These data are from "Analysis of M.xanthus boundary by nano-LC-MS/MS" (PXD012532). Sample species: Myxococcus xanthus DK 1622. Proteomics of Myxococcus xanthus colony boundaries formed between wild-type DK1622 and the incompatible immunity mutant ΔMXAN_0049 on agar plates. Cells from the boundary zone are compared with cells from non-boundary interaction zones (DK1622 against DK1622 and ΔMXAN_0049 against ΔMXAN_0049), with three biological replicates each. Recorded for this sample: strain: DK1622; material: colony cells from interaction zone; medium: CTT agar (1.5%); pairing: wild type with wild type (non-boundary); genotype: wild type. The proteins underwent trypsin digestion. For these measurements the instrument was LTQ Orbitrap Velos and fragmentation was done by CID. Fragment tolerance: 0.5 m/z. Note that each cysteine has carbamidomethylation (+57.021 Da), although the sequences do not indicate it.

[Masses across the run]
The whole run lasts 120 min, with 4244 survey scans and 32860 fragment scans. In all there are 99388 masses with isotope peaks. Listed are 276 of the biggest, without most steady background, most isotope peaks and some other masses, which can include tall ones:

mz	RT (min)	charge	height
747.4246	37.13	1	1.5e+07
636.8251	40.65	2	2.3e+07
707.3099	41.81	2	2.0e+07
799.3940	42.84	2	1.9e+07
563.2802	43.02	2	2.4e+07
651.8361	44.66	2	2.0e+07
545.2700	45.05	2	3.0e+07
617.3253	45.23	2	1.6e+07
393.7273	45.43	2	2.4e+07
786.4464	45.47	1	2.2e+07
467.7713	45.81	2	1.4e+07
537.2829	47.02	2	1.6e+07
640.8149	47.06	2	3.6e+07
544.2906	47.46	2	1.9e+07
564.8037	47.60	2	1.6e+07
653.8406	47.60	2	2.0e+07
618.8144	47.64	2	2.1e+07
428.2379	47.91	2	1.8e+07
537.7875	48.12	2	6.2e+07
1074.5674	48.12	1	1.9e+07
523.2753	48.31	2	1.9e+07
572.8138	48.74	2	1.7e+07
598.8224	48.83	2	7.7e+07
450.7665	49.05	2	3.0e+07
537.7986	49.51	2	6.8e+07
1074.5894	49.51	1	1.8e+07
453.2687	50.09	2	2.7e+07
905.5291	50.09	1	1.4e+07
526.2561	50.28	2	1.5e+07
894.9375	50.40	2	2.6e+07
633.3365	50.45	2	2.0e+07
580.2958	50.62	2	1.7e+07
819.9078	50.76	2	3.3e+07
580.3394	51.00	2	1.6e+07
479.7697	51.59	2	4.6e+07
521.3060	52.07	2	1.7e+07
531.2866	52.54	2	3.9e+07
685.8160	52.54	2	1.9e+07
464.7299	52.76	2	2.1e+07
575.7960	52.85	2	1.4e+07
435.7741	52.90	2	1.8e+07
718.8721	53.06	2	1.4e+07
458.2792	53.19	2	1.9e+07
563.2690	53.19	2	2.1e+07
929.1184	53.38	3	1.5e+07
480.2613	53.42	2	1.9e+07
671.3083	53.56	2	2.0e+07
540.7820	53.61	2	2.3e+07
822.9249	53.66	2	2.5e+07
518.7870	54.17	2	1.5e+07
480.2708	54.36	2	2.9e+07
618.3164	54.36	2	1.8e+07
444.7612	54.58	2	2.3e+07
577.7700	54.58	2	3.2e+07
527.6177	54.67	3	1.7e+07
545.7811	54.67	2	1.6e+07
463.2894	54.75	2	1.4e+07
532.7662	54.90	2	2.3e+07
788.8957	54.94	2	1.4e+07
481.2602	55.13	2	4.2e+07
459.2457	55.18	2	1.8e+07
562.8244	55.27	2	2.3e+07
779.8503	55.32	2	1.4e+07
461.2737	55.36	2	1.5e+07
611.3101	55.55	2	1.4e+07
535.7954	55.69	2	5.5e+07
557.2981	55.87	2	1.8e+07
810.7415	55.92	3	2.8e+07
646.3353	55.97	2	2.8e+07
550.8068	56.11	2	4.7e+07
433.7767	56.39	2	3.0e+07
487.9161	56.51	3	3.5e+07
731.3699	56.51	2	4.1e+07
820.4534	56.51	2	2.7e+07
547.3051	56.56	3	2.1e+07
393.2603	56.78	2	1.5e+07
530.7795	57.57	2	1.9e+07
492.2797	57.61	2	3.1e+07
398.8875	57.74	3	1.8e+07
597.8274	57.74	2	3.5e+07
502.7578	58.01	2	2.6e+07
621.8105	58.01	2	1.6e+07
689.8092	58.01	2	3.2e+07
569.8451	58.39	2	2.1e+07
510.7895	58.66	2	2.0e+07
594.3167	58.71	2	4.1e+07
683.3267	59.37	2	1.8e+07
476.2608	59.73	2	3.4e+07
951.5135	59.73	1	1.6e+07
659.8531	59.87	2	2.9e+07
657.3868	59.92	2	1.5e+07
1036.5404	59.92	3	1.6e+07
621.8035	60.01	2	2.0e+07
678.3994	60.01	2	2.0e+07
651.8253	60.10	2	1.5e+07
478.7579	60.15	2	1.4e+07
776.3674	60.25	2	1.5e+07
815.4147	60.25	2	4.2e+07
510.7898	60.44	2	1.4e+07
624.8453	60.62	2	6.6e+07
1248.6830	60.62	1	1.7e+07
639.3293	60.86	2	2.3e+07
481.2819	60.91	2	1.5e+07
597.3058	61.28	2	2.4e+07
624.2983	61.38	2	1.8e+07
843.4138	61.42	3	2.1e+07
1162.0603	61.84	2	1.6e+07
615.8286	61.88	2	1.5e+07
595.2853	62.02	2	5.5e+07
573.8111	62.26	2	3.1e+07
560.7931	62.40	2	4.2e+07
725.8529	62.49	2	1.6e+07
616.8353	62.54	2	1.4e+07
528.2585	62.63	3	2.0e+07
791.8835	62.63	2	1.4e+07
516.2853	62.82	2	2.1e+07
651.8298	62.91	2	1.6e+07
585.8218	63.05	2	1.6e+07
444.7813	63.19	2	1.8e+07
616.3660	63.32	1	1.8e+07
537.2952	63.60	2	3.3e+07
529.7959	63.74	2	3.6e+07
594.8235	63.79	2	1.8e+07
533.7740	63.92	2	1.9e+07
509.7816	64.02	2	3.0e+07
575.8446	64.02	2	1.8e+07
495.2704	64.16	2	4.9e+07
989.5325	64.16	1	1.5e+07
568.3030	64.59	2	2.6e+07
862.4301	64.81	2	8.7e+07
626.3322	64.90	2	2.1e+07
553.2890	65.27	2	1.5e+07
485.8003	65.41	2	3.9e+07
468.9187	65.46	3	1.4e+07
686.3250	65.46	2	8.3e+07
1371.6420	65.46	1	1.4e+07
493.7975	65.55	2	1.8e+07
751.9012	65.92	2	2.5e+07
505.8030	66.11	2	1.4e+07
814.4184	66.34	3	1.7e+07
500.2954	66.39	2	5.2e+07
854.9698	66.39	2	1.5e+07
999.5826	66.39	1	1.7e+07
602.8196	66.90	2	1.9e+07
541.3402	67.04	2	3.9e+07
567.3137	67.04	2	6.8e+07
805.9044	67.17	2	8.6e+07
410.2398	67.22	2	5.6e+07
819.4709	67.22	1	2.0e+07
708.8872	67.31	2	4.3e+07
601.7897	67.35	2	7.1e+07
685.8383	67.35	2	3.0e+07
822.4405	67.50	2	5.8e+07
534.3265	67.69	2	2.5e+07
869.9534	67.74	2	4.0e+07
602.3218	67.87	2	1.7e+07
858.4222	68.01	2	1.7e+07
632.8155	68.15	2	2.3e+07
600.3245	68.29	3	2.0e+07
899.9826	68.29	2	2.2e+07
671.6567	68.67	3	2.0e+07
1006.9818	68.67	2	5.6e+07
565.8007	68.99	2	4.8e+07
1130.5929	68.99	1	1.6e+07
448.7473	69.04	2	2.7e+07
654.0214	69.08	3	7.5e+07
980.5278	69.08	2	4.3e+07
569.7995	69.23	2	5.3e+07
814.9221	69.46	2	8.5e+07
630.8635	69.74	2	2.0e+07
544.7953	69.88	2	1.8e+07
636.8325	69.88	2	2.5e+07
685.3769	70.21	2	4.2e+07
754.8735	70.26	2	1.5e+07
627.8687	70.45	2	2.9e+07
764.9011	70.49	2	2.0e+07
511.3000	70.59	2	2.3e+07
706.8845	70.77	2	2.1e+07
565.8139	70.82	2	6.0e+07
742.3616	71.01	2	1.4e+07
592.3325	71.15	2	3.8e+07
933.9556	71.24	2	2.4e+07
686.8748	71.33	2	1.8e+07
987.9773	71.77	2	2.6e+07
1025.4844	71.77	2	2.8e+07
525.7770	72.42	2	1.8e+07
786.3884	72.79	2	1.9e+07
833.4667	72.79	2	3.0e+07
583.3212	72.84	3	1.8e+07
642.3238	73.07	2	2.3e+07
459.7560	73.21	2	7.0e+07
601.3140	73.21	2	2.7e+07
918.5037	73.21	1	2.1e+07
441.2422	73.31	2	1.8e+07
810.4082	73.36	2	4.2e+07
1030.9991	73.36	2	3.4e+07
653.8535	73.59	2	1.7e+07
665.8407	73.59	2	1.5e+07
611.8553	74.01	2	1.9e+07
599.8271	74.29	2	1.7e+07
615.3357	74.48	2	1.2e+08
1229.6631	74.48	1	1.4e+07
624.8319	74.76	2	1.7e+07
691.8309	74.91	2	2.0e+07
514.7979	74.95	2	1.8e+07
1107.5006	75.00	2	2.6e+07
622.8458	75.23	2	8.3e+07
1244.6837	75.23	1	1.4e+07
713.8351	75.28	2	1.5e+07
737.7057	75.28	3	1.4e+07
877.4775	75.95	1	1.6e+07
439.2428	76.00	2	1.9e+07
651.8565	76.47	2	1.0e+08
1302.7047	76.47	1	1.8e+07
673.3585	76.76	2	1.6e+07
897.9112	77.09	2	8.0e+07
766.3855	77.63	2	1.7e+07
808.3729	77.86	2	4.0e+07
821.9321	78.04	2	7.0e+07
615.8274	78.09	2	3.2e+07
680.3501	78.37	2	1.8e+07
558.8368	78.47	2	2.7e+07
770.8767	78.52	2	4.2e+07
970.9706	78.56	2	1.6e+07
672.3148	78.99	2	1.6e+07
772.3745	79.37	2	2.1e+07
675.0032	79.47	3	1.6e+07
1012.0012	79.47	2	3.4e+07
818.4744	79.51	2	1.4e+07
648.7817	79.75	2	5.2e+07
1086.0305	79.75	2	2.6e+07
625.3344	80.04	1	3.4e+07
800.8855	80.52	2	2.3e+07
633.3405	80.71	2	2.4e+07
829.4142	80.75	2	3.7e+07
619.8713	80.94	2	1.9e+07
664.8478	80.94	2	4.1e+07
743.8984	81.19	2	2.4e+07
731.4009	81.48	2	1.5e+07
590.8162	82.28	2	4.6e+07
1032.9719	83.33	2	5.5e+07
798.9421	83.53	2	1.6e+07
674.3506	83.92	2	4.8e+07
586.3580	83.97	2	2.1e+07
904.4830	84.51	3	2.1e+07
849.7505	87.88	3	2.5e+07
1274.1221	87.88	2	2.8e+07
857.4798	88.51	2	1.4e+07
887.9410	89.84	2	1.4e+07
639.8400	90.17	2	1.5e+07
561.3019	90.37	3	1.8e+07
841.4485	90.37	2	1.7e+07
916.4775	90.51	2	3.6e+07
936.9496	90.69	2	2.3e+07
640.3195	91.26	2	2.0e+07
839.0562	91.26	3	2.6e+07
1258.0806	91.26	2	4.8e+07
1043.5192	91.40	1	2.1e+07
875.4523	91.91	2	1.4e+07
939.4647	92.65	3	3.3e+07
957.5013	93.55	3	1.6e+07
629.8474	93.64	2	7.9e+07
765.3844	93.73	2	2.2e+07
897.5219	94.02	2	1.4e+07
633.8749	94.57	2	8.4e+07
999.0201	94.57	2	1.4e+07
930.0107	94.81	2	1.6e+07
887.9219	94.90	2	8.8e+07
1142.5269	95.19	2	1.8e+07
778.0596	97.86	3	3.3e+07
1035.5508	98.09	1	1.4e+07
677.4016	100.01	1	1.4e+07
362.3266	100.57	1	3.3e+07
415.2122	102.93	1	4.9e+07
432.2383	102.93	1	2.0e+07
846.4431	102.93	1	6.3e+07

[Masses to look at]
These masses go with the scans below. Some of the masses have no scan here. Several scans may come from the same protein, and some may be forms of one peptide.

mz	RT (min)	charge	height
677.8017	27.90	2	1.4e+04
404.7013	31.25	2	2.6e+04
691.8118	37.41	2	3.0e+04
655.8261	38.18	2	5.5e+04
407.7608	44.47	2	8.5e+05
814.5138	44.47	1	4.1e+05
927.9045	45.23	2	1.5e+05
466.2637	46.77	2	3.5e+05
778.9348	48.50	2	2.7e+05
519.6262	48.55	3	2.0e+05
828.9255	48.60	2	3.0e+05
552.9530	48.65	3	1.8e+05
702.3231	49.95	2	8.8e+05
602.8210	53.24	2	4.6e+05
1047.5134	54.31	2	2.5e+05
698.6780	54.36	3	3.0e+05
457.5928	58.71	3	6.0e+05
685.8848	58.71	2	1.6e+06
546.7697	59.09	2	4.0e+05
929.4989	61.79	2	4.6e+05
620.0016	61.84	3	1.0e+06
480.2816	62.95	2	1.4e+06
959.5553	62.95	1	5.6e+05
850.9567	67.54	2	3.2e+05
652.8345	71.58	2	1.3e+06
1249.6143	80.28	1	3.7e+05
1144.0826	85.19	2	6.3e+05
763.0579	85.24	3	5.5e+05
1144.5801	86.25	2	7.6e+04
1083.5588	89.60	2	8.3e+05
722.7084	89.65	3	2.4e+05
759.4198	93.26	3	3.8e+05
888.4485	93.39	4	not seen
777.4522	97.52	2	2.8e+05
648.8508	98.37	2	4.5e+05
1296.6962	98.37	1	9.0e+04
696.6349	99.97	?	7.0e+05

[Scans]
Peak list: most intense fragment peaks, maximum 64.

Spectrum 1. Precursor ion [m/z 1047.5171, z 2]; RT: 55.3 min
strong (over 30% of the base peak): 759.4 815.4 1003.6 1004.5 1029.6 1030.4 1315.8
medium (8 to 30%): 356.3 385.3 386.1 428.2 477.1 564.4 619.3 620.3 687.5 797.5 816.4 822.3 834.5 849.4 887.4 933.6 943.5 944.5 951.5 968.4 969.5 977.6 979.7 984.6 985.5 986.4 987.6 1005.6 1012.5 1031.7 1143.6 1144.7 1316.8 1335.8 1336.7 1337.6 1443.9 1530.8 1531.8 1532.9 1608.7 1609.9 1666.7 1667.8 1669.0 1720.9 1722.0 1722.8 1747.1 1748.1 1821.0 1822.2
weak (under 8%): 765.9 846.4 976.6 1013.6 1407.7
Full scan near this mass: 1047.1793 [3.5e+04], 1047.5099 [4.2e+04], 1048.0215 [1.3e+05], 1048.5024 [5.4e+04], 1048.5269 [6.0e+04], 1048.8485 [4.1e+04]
Labelled peaks:
* 477.1 = y5
* 619.3 = y7
* 815.4 = y9
* 943.5 = y10
* 1030.4 = y11
* 1143.6 = y12
* 1315.8 = y14
* 1443.9 = y15
* 1530.8 = y16
* 765.9 = y16 2+
* 822.3 = y17 2+
* 887.4 = y18 2+
* 968.4 = y19 2+
* 564.4 = b5
* 951.5 = b9
* 797.5 = y9-H2O
* 1012.5 = y11-H2O
* 620.3 = y7 iso1
* 816.4 = y9 iso1
* 944.5 = y10 iso1
* 1144.7 = y12 iso1
* 1316.8 = y14 iso1
* 1531.8 = y16 iso1
Best hit: SAYEISQGDLSKPVAAEGGSK (confidence 99%)
From: Methyl-accepting chemotaxis protein DifA (difA, Q1CXR0)

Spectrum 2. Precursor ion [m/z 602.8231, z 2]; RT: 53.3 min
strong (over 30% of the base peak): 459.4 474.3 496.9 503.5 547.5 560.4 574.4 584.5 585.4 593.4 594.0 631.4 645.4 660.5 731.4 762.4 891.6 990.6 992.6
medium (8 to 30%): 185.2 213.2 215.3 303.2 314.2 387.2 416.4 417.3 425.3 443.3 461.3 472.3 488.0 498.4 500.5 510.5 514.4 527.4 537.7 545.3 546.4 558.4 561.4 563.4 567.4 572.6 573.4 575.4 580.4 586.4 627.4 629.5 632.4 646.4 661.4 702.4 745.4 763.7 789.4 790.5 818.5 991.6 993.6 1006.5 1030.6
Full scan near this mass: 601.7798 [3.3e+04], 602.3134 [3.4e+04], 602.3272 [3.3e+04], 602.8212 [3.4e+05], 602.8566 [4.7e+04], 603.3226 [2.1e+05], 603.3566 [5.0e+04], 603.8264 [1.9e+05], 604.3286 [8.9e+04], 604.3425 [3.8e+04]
Labelled peaks:
* 303.2 = y2
* 416.4 = y3
* 503.5 = y4
* 560.4 = y5
* 631.4 = y6
* 762.4 = y7
* 891.6 = y8
* 992.6 = y9
* 496.9 = y9 2+
* 213.2 = b2
* 314.2 = b3
* 443.3 = b4
* 574.4 = b5
* 645.4 = b6
* 702.4 = b7
* 789.4 = b8
* 1030.6 = b10
* 745.4 = y7-NH3
* 425.3 = b4-H2O
* 627.4 = b6-H2O
* 185.2 = a2
* 546.4 = a5
* 594.0 = p-H2O 2+
* 561.4 = y5 iso1
* 575.4 = b5 iso1
* 632.4 = y6 iso1
* 646.4 = b6 iso1
* 993.6 = y9 iso1
Best hit: VITEMAGSIQR (confidence 99%)
From: Methyl-accepting chemotaxis protein DifA (difA, Q1CXR0)

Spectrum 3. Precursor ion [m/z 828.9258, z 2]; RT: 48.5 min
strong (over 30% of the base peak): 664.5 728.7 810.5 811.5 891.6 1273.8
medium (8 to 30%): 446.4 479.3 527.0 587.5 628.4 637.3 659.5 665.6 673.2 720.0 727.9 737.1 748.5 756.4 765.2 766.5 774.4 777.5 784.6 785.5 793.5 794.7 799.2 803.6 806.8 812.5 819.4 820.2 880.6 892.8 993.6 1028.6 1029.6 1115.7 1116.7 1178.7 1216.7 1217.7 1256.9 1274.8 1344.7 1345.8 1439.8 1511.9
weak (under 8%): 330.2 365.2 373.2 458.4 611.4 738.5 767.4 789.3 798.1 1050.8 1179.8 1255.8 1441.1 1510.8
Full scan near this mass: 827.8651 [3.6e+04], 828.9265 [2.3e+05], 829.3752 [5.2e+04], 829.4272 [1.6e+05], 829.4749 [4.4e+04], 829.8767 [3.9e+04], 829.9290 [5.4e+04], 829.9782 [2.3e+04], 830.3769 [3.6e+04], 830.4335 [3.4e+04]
Labelled peaks:
* 365.2 = y3
* 479.3 = y4
* 664.5 = y6
* 777.5 = y7
* 891.6 = y8
* 446.4 = y8 2+
* 1028.6 = y9
* 1115.7 = y10
* 1216.7 = y11
* 1273.8 = y12
* 1344.7 = y13
* 673.2 = y13 2+
* 737.1 = y14 2+
* 793.5 = y15 2+
* 766.5 = b8
* 880.6 = b9
* 993.6 = b10
* 1050.8 = b11
* 1178.7 = b12
* 1439.8 = b14
* 1510.8 = b15
* 1255.8 = y12-H2O
* 611.4 = b7-H2O
* 748.5 = b8-H2O
* 738.5 = a8
* 820.2 = p-H2O 2+
* 665.6 = y6 iso1
* 767.4 = b8 iso1
* 892.8 = y8 iso1
* 1029.6 = y9 iso1
* 1116.7 = y10 iso1
* 1179.8 = b12 iso1
* 1217.7 = y11 iso1
* 1274.8 = y12 iso1
* 1345.8 = y13 iso1
Best hit: ALQAGTSHNLGQNFAK (confidence 99%)
From: Proline--tRNA ligase (proS, Q1CXV1)

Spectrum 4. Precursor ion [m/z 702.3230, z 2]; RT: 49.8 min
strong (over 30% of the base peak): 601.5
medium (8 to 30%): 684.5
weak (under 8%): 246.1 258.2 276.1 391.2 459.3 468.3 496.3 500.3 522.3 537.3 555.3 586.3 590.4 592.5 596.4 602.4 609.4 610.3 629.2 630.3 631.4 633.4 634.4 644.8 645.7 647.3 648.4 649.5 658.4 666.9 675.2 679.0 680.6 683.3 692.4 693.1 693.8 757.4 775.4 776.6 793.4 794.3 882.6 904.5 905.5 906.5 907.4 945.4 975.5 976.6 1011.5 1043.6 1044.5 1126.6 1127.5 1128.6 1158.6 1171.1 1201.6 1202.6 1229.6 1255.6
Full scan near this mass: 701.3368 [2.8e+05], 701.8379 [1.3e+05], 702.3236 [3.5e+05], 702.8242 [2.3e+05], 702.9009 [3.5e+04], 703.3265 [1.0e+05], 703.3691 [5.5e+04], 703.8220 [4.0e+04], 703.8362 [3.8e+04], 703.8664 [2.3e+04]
Labelled peaks:
* 459.3 = y4
* 647.3 = y6
* 775.4 = y7
* 904.5 = y8
* 975.5 = y9
* 1201.6 = y11
* 601.5 = y11 2+
* 629.2 = b6
* 757.4 = b7
* 945.4 = b9
* 1158.6 = b11
* 648.4 = y6 iso1
* 776.6 = y7 iso1
* 905.5 = y8 iso1
* 976.6 = y9 iso1
* 1202.6 = y11 iso1
Best hit: AMPEAEQGMNVAR (confidence 99%)
From: acetyl-CoA C-acyltransferase (MXAN_5135, Q1D234)

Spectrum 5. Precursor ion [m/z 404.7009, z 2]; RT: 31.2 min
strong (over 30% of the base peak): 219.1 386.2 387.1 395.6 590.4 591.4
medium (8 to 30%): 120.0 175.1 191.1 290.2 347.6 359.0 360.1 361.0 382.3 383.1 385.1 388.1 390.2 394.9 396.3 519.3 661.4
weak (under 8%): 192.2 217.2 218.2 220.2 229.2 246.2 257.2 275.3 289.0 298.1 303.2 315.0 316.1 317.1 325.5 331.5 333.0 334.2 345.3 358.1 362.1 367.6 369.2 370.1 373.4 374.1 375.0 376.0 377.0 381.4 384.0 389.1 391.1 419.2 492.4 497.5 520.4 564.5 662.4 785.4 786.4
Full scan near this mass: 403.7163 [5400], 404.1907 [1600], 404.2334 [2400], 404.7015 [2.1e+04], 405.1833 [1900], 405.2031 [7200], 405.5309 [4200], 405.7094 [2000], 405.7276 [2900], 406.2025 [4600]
Labelled peaks:
* 175.1 = y1
* 303.2 = y2
* 390.2 = y3
* 519.3 = y4
* 590.4 = y5
* 661.4 = y6
* 219.1 = b2
* 290.2 = b3
* 419.2 = b4
* 191.1 = a2
* 395.6 = p-H2O 2+
* 391.1 = y3 iso1
* 520.4 = y4 iso1
* 591.4 = y5 iso1
* 662.4 = y6 iso1
Best hit: FAAESQR (confidence 95%)
From: acetyl-CoA C-acyltransferase (MXAN_5135, Q1D234)

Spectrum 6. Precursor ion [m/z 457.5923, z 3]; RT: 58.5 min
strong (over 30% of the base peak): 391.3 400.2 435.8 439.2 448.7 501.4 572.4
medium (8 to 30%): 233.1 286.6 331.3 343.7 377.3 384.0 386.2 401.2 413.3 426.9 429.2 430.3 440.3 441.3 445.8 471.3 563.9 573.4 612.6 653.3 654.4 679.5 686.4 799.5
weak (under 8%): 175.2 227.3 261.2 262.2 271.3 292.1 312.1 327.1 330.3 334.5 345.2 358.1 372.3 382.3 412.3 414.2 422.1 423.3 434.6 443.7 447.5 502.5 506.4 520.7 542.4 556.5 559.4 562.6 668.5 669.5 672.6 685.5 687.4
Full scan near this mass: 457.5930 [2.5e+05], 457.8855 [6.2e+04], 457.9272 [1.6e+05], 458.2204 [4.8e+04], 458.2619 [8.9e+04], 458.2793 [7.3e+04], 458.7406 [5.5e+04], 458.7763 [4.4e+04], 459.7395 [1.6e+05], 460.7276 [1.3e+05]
Labelled peaks:
* 331.3 = y3
* 430.3 = y4
* 501.4 = y5
* 572.4 = y6
* 286.6 = y6 2+
* 685.5 = y7
* 686.4 = b6
* 799.5 = b7
* 400.2 = b7 2+
* 435.8 = b8 2+
* 471.3 = b9 2+
* 556.5 = b11 2+
* 391.3 = b7-H2O 2+
* 426.9 = b8-H2O 2+
* 345.2 = a3
* 343.7 = b6 2+ or y7 2+
* 502.5 = y5 iso1
* 573.4 = y6 iso1
* 687.4 = b6 iso1
Best hit: DTRPDTLAAVAIK (confidence 99%)
From: acetyl-CoA C-acyltransferase (MXAN_5135, Q1D234)

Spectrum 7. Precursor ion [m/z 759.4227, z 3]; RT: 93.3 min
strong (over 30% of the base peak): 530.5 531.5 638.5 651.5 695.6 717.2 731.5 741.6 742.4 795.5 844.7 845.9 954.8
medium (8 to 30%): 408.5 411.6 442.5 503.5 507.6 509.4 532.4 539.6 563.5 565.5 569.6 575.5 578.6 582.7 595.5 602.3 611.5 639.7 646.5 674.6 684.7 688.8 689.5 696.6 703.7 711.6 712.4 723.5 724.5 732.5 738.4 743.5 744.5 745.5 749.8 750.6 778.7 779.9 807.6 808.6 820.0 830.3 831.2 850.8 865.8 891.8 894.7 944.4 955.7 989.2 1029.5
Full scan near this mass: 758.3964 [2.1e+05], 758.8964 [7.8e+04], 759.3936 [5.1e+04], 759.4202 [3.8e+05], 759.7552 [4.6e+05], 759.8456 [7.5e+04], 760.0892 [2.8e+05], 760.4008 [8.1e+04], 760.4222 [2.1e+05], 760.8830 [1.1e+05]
Labelled peaks:
* 442.5 = y4
* 638.5 = y6
* 695.6 = y7
* 808.6 = y8
* 717.2 = y14 2+
* 745.5 = b8
* 844.7 = b9
* 820.0 = b17 2+
* 639.7 = y6 iso1
* 696.6 = y7 iso1
* 845.9 = b9 iso1
Best hit: FIDAAVAGVPPEIMGIGPVPAVR (confidence 75%)
From: acetyl-CoA C-acyltransferase (MXAN_5135, Q1D234), if the peptide is right

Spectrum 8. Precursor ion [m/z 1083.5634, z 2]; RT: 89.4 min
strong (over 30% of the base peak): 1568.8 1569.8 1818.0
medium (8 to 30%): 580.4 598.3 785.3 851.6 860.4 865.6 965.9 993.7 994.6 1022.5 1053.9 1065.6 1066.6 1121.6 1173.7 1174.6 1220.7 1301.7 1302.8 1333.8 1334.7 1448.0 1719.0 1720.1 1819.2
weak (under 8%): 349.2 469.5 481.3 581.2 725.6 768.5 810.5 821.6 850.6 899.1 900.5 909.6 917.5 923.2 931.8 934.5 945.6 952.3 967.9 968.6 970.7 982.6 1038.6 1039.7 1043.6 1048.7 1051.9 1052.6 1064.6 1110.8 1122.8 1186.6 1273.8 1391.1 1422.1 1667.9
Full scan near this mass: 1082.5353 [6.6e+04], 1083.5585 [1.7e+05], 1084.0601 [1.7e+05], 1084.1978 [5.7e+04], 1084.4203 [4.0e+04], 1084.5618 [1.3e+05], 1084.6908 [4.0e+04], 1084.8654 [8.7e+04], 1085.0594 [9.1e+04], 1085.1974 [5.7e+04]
Labelled peaks:
* 349.2 = y3
* 1173.7 = y11
* 1301.7 = y12
* 1568.8 = y15
* 785.3 = y15 2+
* 1667.9 = y16
* 598.3 = b6
* 865.6 = b9
* 993.7 = b10
* 1334.7 = b13
* 1448.0 = b14
* 810.5 = b16 2+
* 1719.0 = b17
* 1818.0 = b18
* 909.6 = b18 2+
* 481.3 = b5-H2O
* 580.4 = b6-H2O
* 994.6 = b10 iso1
* 1174.6 = y11 iso1
* 1302.8 = y12 iso1
* 1569.8 = y15 iso1
* 1720.1 = b17 iso1
* 1819.2 = b18 iso1
Best hit: EAVAQVPGLKPEDIGDVVLGC (confidence 99%)
From: acetyl-CoA C-acyltransferase (MXAN_5135, Q1D234)

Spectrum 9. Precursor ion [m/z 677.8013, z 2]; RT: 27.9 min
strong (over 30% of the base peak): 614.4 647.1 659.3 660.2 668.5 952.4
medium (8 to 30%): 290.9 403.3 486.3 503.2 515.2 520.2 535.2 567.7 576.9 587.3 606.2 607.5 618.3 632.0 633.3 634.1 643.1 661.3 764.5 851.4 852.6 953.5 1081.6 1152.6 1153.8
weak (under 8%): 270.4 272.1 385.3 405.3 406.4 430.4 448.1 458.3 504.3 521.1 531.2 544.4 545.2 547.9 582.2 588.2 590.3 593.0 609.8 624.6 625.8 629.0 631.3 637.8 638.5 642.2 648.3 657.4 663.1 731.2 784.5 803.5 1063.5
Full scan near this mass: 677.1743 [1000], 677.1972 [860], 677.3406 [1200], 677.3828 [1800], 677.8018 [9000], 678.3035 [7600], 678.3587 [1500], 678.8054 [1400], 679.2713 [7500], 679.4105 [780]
Labelled peaks:
* 535.2 = y5
* 606.2 = y6
* 764.5 = y8
* 851.4 = y9
* 952.4 = y10
* 1081.6 = y11
* 1152.6 = y12
* 576.9 = y12 2+
* 403.3 = b4
* 1063.5 = y11-H2O
* 567.7 = y12-H2O 2+
* 618.3 = y13-H2O 2+
* 385.3 = b4-H2O
* 486.3 = b5-H2O
* 731.2 = b8-H2O
* 660.2 = b7-H2O or y7-NH3
* 668.5 = p-H2O 2+
* 953.5 = y10 iso1
Best hit: TTAETSSAAEDGSK (confidence 99%)
From: Methyl-accepting chemotaxis protein DifA (difA, Q1CXR0)

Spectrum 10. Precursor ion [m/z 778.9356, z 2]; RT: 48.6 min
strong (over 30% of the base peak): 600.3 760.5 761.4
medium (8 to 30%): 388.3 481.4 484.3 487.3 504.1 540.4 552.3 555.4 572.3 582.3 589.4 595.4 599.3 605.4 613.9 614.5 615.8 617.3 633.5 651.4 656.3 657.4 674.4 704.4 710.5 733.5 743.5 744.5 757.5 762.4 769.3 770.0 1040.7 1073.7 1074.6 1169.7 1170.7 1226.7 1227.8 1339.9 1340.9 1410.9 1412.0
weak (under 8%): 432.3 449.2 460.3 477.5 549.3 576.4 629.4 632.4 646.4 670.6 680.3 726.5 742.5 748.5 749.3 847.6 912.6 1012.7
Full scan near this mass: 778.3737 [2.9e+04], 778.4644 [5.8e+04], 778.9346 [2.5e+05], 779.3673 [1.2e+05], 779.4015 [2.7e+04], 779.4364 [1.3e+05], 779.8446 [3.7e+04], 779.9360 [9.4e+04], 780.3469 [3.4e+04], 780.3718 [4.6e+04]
Labelled peaks:
* 388.3 = y4
* 847.6 = y8
* 1073.7 = y10
* 484.3 = b4
* 710.5 = b6
* 912.6 = b8
* 1040.7 = b9
* 1169.7 = b10
* 1226.7 = b11
* 613.9 = b11 2+
* 1339.9 = b12
* 670.6 = b12 2+
* 1410.9 = b13
* 1012.7 = a9
* 770.0 = p-H2O 2+
* 1074.6 = y10 iso1
* 1170.7 = b10 iso1
* 1227.8 = b11 iso1
* 1340.9 = b12 iso1
* 1412.0 = b13 iso1
Best hit: TILRPETTQEGLAK (confidence 99%)
From: acetyl-CoA C-acyltransferase (MXAN_5135, Q1D234)

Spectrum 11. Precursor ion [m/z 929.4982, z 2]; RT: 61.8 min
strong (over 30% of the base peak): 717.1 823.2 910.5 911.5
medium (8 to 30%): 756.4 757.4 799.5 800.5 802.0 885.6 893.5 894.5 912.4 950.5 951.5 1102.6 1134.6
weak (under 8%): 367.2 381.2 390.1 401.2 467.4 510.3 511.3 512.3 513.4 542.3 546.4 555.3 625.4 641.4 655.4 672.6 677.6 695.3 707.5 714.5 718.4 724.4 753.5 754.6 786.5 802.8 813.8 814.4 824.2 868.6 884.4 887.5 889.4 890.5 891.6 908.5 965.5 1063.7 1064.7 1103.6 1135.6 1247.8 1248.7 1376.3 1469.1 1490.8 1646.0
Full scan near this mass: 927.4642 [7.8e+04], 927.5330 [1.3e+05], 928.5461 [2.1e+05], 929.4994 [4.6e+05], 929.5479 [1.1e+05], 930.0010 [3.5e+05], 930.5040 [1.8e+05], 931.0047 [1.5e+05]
Labelled peaks:
* 390.1 = y4
* 546.4 = y6
* 756.4 = y8
* 893.5 = y9
* 950.5 = y10
* 1063.7 = y11
* 1134.6 = y12
* 1247.8 = y13
* 717.1 = y16 2+
* 823.2 = y18 2+
* 724.4 = b8
* 908.5 = b10
* 965.5 = b11
* 1102.6 = b12
* 641.4 = y7-H2O
* 707.5 = b8-NH3
* 891.6 = b10-NH3
* 757.4 = y8 iso1
* 894.5 = y9 iso1
* 951.5 = y10 iso1
* 1064.7 = y11 iso1
* 1103.6 = b12 iso1
* 1135.6 = y12 iso1
* 1248.7 = y13 iso1
Best hit: VNPN(deam)GGAIALGHPLGVSGAR (confidence 90%)
From: acetyl-CoA C-acyltransferase (MXAN_5135, Q1D234)

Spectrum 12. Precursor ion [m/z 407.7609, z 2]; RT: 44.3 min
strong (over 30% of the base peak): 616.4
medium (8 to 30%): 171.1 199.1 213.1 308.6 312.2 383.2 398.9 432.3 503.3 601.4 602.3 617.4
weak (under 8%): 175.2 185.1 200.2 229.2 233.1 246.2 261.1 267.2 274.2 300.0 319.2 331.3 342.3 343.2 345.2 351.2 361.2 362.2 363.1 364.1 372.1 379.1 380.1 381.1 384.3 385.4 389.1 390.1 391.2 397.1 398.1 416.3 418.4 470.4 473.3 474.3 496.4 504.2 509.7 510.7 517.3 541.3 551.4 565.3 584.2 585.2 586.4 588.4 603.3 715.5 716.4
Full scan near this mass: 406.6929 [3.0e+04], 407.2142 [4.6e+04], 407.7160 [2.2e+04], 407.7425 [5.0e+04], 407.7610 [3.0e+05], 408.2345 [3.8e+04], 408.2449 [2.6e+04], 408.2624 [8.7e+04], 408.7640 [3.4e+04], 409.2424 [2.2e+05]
Labelled peaks:
* 274.2 = y2
* 345.2 = y3
* 432.3 = y4
* 503.3 = y5
* 616.4 = y6
* 308.6 = y6 2+
* 199.1 = b2
* 312.2 = b3
* 383.2 = b4
* 171.1 = a2
* 398.9 = p-H2O 2+
* 384.3 = b4 iso1
* 504.2 = y5 iso1
* 617.4 = y6 iso1
Best hit: VVIASAVR (confidence 99%)
From: acetyl-CoA C-acyltransferase (MXAN_5135, Q1D234)

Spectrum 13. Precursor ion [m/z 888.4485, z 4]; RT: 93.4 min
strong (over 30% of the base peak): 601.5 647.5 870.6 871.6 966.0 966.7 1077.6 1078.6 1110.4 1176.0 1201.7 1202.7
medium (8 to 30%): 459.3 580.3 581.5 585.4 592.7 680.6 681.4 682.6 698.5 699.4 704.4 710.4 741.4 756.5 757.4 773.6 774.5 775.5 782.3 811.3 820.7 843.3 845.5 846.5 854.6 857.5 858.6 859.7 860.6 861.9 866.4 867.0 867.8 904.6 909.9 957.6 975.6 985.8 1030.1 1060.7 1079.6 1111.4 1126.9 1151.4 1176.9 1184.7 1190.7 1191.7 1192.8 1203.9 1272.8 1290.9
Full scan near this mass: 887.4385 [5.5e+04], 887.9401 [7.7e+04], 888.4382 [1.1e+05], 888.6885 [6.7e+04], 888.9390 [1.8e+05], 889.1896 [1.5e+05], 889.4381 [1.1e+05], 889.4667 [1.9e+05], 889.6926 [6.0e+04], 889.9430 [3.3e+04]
Compared with scan 4, the neutral mass is about 2147.13 Da heavier. Shared peaks include that scan's y4, y6, y7, y8, y9, y11 and y11 2+.
Labelled peaks:
* 459.3 = y4
* 647.5 = y6
* 775.5 = y7
* 904.6 = y8
* 975.6 = y9
* 1201.7 = y11
* 601.5 = y11 2+
* 966.7 = y18 2+
* 909.9 = b18 2+
* 966.0 = b19 2+
* 1110.4 = b22 2+
* 1176.0 = b23 2+
* 1202.7 = y11 iso1
Best hit: EAVAQVPGLKPEDIGDVVLGCAMPEAEQGMNVAR (confidence 90%)
From: acetyl-CoA C-acyltransferase (MXAN_5135, Q1D234)

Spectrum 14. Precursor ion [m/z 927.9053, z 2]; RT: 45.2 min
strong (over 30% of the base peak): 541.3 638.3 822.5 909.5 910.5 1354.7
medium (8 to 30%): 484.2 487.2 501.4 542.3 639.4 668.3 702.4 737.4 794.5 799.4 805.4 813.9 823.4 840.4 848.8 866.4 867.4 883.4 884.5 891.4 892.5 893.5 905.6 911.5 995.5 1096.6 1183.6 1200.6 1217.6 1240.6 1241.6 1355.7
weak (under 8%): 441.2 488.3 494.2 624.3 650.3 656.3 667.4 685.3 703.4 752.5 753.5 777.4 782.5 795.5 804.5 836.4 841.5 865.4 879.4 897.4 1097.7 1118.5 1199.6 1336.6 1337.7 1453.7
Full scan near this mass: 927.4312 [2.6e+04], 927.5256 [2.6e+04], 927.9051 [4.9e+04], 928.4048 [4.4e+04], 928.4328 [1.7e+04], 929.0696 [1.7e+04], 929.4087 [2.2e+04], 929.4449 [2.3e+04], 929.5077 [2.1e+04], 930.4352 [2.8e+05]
Labelled peaks:
* 494.2 = y4
* 638.3 = y6
* 737.4 = y7
* 866.4 = y8
* 995.5 = y9
* 1096.6 = y10
* 1183.6 = y11
* 1240.6 = y12
* 1354.7 = y13
* 1453.7 = y14
* 501.4 = b5
* 1118.5 = b11
* 1217.6 = b12
* 1336.6 = y13-H2O
* 1337.7 = y13-NH3
* 484.2 = b5-NH3
* 1199.6 = b12-H2O
* 1200.6 = b12-NH3
* 639.4 = y6 iso1
* 867.4 = y8 iso1
* 1097.7 = y10 iso1
* 1241.6 = y12 iso1
* 1355.7 = y13 iso1
Best hit: SAENVNGSTEEVGSSMEK (confidence 99%)
From: Methyl-accepting chemotaxis protein DifA (difA, Q1CXR0)

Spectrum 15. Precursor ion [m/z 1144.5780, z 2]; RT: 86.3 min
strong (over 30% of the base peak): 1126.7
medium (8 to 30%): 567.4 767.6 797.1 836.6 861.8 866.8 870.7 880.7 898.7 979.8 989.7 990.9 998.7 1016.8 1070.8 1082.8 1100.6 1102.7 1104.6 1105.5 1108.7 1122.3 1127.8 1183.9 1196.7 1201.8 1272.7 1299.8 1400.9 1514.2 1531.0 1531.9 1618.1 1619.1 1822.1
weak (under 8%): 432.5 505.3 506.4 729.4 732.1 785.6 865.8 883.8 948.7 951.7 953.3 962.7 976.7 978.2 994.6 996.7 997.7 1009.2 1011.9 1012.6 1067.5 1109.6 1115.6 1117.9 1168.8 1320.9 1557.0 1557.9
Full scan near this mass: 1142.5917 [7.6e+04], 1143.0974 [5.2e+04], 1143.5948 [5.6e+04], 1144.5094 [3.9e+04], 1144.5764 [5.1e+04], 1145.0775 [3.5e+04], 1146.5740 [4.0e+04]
Labelled peaks:
* 432.5 = y4
* 989.7 = y9
* 1102.7 = y10
* 1201.8 = y11
* 1272.7 = y12
* 1400.9 = y13
* 951.7 = y18 2+
* 1016.8 = b10
* 1299.8 = b13
* 1557.0 = b15
* 870.7 = b9-H2O
* 998.7 = b10-H2O
* 1168.8 = b12-H2O
* 990.9 = y9 iso1
* 1557.9 = b15 iso1
Best hit: NNASSTEAIQAVIQEQTAAVSR (confidence 99%)
From: Methyl-accepting chemotaxis protein DifA (difA, Q1CXR0)

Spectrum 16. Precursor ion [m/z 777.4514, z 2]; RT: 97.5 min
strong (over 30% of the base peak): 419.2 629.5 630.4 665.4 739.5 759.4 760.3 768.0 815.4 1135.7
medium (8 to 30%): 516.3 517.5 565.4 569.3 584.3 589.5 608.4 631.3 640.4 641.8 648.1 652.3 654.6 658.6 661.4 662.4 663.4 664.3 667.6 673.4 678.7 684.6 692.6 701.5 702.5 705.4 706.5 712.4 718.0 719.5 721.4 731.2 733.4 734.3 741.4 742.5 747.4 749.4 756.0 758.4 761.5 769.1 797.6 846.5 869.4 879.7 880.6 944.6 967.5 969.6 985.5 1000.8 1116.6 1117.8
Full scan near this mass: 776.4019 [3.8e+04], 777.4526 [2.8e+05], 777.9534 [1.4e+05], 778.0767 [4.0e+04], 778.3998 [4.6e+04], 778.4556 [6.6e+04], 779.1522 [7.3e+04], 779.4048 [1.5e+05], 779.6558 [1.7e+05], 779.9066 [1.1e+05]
Labelled peaks:
* 419.2 = y4
* 815.4 = y8
* 985.5 = y10
* 569.3 = b6
* 739.5 = b8
* 1135.7 = b12
* 608.4 = b7-H2O
* 1117.8 = b12-H2O
* 768.0 = p-H2O 2+
Best hit: VATLLAGLPVTVPAMT (confidence 70%)
From: acetyl-CoA C-acyltransferase (MXAN_5135, Q1D234), if the peptide is right

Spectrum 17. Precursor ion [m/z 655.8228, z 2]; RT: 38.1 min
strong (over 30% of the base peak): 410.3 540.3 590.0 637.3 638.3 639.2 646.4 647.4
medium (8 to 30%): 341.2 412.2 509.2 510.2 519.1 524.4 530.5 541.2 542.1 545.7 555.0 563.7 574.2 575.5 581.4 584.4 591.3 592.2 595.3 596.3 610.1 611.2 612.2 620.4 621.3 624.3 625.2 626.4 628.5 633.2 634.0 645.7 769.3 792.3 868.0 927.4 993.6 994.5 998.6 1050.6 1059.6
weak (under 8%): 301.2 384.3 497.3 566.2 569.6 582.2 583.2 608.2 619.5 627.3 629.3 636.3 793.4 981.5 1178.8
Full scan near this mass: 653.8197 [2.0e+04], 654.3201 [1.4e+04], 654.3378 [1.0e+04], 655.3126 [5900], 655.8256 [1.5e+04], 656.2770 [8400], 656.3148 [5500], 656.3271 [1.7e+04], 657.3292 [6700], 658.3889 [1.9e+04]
Compared with scan 3, the neutral mass is about 346.21 Da lighter. The peaks in common include that scan's b10, b11 and b12. Moved by the same mass, divided by the ion's charge: that scan's y10 to 769.3 (y7 here), y12 to 927.4 (y9 here), y13 to 998.6 (y10 here), y14 2+ to 563.7 (y11 2+ here), y15 2+ to 620.4 (y12 2+ here).
Labelled peaks:
* 769.3 = y7
* 927.4 = y9
* 998.6 = y10
* 563.7 = y11 2+
* 620.4 = y12 2+
* 384.3 = b4
* 542.1 = b6
* 993.6 = b10
* 497.3 = b10 2+
* 1050.6 = b11
* 1178.8 = b12
* 590.0 = b12 2+
* 301.2 = y3-NH3
* 981.5 = y10-NH3
* 524.4 = b6-H2O
* 646.4 = p-H2O 2+
* 994.5 = b10 iso1
Best hit: ALQAGTSHNLGQN (confidence 99%)
From: Proline--tRNA ligase (proS, Q1CXV1)

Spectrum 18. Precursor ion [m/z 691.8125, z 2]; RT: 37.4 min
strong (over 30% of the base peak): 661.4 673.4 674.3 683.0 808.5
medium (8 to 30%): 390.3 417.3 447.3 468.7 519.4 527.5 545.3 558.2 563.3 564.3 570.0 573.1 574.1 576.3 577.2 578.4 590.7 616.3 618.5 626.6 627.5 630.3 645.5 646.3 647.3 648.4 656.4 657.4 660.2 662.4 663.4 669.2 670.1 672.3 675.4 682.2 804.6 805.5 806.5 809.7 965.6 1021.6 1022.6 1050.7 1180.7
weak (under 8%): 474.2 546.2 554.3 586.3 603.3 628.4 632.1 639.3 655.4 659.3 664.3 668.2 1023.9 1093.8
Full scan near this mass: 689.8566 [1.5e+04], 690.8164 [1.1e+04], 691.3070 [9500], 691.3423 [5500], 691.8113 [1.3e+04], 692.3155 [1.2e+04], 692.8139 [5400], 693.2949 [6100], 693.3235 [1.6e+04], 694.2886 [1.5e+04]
Against scan 5, this peptide measures about 574.22 Da heavier. Shared peaks include that scan's y3, y4 and y6.
Labelled peaks:
* 390.3 = y3
* 519.4 = y4
* 661.4 = y6
* 808.5 = y7
* 570.0 = y10 2+
* 447.3 = b4
* 558.2 = b5-NH3
* 683.0 = p-H2O 2+
* 662.4 = y6 iso1
* 809.7 = y7 iso1
Best hit: EDSDKFAAESQR (confidence 99%)
From: acetyl-CoA C-acyltransferase (MXAN_5135, Q1D234)

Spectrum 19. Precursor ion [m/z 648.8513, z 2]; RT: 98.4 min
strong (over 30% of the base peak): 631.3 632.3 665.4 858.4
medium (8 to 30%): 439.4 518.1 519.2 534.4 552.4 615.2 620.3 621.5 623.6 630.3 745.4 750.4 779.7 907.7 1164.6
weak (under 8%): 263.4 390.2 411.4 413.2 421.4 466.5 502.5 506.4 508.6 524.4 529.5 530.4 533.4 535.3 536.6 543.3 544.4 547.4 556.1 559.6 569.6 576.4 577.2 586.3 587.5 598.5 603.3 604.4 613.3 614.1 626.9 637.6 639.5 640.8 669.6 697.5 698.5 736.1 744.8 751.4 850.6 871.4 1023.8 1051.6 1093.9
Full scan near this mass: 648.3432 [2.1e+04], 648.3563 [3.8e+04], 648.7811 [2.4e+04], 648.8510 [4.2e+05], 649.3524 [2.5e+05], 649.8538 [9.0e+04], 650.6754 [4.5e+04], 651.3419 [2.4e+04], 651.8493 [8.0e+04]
Labelled peaks:
* 390.2 = y3
* 518.1 = y4
* 632.3 = y5
* 745.4 = y6
* 858.4 = y7
* 439.4 = b4
* 552.4 = b5
* 665.4 = b6
* 779.7 = b7
* 907.7 = b8
* 1164.6 = b10
* 615.2 = y5-NH3
* 1051.6 = y9-NH3
* 421.4 = b4-H2O
* 534.4 = b5-H2O
* 411.4 = a4
* 524.4 = a5
Best hit: DLPLLLNQWAN (confidence 99%)
From: Proline--tRNA ligase (proS, Q1CXV1)

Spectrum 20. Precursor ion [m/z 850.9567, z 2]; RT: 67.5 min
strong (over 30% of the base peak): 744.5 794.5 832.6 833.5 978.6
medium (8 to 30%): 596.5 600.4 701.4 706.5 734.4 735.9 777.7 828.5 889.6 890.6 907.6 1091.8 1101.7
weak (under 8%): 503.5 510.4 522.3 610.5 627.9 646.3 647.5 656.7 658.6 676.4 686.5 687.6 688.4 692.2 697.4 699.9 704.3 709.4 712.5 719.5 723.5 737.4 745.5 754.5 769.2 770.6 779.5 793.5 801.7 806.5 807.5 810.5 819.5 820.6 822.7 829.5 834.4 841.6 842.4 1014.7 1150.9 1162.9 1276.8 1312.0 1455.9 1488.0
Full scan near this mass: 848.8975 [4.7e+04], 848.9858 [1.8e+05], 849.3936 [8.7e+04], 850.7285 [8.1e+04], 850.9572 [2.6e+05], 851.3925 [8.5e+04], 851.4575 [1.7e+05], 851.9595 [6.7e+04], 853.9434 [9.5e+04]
Labelled peaks:
* 503.5 = y6
* 600.4 = y7
* 737.4 = y8
* 794.5 = y9
* 978.6 = y11
* 1091.8 = y12
* 1276.8 = y15
* 1488.0 = y17
* 744.5 = y17 2+
* 723.5 = b8
* 1101.7 = b12
* 734.4 = b16 2+
* 719.5 = y8-H2O
* 522.3 = b6-NH3
* 706.5 = b8-NH3
* 889.6 = b10-H2O or y10-H2O
* 907.6 = y10 or b10
Best hit: VNPNGGAIALGHPLGVSGA (confidence 99%)
From: acetyl-CoA C-acyltransferase (MXAN_5135, Q1D234)

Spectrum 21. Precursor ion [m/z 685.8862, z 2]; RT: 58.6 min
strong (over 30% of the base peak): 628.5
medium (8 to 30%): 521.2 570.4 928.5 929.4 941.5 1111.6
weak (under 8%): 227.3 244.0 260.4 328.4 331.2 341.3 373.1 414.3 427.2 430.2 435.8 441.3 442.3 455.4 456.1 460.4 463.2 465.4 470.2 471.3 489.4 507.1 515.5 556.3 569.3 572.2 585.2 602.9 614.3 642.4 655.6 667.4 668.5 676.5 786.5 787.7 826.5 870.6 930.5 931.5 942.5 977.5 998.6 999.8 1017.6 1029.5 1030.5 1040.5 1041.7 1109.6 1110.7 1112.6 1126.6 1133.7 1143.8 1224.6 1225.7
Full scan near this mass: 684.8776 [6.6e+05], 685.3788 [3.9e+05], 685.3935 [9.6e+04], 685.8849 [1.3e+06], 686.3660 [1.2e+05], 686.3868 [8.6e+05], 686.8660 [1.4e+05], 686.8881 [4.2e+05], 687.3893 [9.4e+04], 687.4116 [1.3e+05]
Labelled peaks:
* 331.2 = y3
* 430.2 = y4
* 786.5 = y8
* 998.6 = y10
* 628.5 = y12 2+
* 373.1 = b3
* 470.2 = b4
* 585.2 = b5
* 941.5 = b9
* 1040.5 = b10
* 521.2 = b10 2+
* 1111.6 = b11
* 1224.6 = b12
* 668.5 = y7-NH3
* 787.7 = y8 iso1
* 942.5 = b9 iso1
* 999.8 = y10 iso1
* 1112.6 = b11 iso1
* 1225.7 = b12 iso1
Best hit: DTRPDTLAAVAIK (confidence 99%)
From: acetyl-CoA C-acyltransferase (MXAN_5135, Q1D234)

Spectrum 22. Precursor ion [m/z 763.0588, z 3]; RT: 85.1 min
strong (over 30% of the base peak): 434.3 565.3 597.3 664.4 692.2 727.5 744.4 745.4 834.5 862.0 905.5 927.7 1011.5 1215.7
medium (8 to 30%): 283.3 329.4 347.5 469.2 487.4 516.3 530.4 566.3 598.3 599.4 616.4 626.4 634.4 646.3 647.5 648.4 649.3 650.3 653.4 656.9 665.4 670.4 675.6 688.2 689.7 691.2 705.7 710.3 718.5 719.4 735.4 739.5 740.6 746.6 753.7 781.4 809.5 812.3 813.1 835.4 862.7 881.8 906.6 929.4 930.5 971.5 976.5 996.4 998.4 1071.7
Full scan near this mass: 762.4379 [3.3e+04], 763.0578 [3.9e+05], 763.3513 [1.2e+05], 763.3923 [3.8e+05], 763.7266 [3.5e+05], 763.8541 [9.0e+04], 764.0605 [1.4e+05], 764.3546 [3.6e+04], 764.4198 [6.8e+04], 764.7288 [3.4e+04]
Labelled peaks:
* 434.3 = y4
* 565.3 = y5
* 283.3 = y5 2+
* 664.4 = y6
* 834.5 = y8
* 905.5 = y9
* 976.5 = y10
* 809.5 = y17 2+
* 930.5 = y20 2+
* 670.4 = b8
* 692.2 = b16 2+
* 727.5 = b17 2+
* 862.0 = b20 2+
* 927.7 = b21 2+
* 653.4 = b8-NH3
* 718.5 = b17-H2O 2+
* 566.3 = y5 iso1
* 835.4 = y8 iso1
* 906.6 = y9 iso1
Best hit: GVVTAGNASPLTDGAAAAVVMSEAK (confidence 90%)
From: acetyl-CoA C-acyltransferase (MXAN_5135, Q1D234)

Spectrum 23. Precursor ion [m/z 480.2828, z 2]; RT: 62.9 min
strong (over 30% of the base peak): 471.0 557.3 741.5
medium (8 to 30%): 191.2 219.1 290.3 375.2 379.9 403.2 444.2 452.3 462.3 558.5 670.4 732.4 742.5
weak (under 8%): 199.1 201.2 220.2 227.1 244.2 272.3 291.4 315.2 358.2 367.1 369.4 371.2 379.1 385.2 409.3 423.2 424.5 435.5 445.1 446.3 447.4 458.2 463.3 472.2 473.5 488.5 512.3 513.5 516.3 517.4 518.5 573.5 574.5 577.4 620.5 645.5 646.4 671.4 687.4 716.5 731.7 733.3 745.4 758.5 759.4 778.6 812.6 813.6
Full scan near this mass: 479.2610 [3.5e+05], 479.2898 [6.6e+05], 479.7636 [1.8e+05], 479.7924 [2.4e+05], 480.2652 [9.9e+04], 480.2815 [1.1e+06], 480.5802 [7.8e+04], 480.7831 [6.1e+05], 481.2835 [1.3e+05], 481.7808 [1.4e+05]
Labelled peaks:
* 244.2 = y2
* 315.2 = y3
* 444.2 = y4
* 557.3 = y5
* 670.4 = y6
* 741.5 = y7
* 219.1 = b2
* 290.3 = b3
* 403.2 = b4
* 516.3 = b5
* 645.5 = b6
* 716.5 = b7
* 227.1 = y2-NH3
* 385.2 = b4-H2O
* 191.2 = a2
* 375.2 = a4
* 471.0 = p-H2O 2+
* 445.1 = y4 iso1
* 558.5 = y5 iso1
* 646.4 = b6 iso1
* 671.4 = y6 iso1
* 742.5 = y7 iso1
Best hit: FAALIEAPK (confidence 99%)
From: acetyl-CoA C-acyltransferase (MXAN_5135, Q1D234)

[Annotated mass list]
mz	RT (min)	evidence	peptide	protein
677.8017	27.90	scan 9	TTAETSSAAEDGSK	difA
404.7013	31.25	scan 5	FAAESQR	acetyl-CoA C-acyltransferase (Q1D234)
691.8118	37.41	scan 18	EDSDKFAAESQR	acetyl-CoA C-acyltransferase (Q1D234)
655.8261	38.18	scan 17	ALQAGTSHNLGQN	proS
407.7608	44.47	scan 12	VVIASAVR	acetyl-CoA C-acyltransferase (Q1D234)
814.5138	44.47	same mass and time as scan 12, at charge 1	VVIASAVR	acetyl-CoA C-acyltransferase (Q1D234)
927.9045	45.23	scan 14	SAENVNGSTEEVGSSMEK	difA
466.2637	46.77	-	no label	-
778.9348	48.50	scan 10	TILRPETTQEGLAK	acetyl-CoA C-acyltransferase (Q1D234)
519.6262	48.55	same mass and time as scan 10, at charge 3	TILRPETTQEGLAK	acetyl-CoA C-acyltransferase (Q1D234)
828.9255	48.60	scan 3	ALQAGTSHNLGQNFAK	proS
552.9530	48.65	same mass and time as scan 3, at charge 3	ALQAGTSHNLGQNFAK	proS
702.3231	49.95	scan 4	AMPEAEQGMNVAR	acetyl-CoA C-acyltransferase (Q1D234)
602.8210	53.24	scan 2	VITEMAGSIQR	difA
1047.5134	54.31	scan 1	SAYEISQGDLSKPVAAEGGSK	difA
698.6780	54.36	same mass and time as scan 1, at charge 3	SAYEISQGDLSKPVAAEGGSK	difA
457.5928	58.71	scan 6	DTRPDTLAAVAIK	acetyl-CoA C-acyltransferase (Q1D234)
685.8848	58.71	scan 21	DTRPDTLAAVAIK	acetyl-CoA C-acyltransferase (Q1D234)
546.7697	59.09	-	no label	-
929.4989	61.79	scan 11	VNPN(deam)GGAIALGHPLGVSGAR	acetyl-CoA C-acyltransferase (Q1D234)
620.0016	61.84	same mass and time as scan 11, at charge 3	VNPN(deam)GGAIALGHPLGVSGAR	acetyl-CoA C-acyltransferase (Q1D234)
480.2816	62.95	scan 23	FAALIEAPK	acetyl-CoA C-acyltransferase (Q1D234)
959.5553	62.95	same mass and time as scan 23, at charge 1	FAALIEAPK	acetyl-CoA C-acyltransferase (Q1D234)
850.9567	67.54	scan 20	VNPNGGAIALGHPLGVSGA	acetyl-CoA C-acyltransferase (Q1D234)
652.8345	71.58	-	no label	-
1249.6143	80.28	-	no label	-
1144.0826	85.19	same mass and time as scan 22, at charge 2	GVVTAGNASPLTDGAAAAVVMSEAK	acetyl-CoA C-acyltransferase (Q1D234)
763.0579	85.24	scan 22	GVVTAGNASPLTDGAAAAVVMSEAK	acetyl-CoA C-acyltransferase (Q1D234)
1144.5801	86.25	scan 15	NNASSTEAIQAVIQEQTAAVSR	difA
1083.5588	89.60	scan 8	EAVAQVPGLKPEDIGDVVLGC	acetyl-CoA C-acyltransferase (Q1D234)
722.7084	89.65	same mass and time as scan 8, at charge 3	EAVAQVPGLKPEDIGDVVLGC	acetyl-CoA C-acyltransferase (Q1D234)
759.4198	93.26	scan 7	FIDAAVAGVPPEIMGIGPVPAVR (uncertain)	acetyl-CoA C-acyltransferase (Q1D234), if the peptide is right
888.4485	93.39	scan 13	EAVAQVPGLKPEDIGDVVLGCAMPEAEQGMNVAR	acetyl-CoA C-acyltransferase (Q1D234)
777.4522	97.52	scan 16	VATLLAGLPVTVPAMT (uncertain)	acetyl-CoA C-acyltransferase (Q1D234), if the peptide is right
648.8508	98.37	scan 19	DLPLLLNQWAN	proS
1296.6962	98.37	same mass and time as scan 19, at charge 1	DLPLLLNQWAN	proS
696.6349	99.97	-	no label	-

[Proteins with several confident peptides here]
- Scans 1, 2, 9, 14 and 15: 5 peptides of Methyl-accepting chemotaxis protein DifA (difA, Q1CXR0). These scans cover residues 63-83, 125-142, 160-170, 181-194 and 366-387 of its 413 residues.
- Scans 3, 17 and 19: 3 peptides of Proline--tRNA ligase (proS, Q1CXV1). These scans cover residues 133-143 and 227-242 of its 483 residues.
- Scans 4, 5, 6, 8, 10, 11, 12, 13, 18, 20, 21, 22 and 23: 12 peptides of acetyl-CoA C-acyltransferase (MXAN_5135, Q1D234). These scans cover residues 14-21, 34-80, 174-185, 223-236, 245-269, 343-362 and 391-399 of its 399 residues. Scans 7 and 16 may belong here too.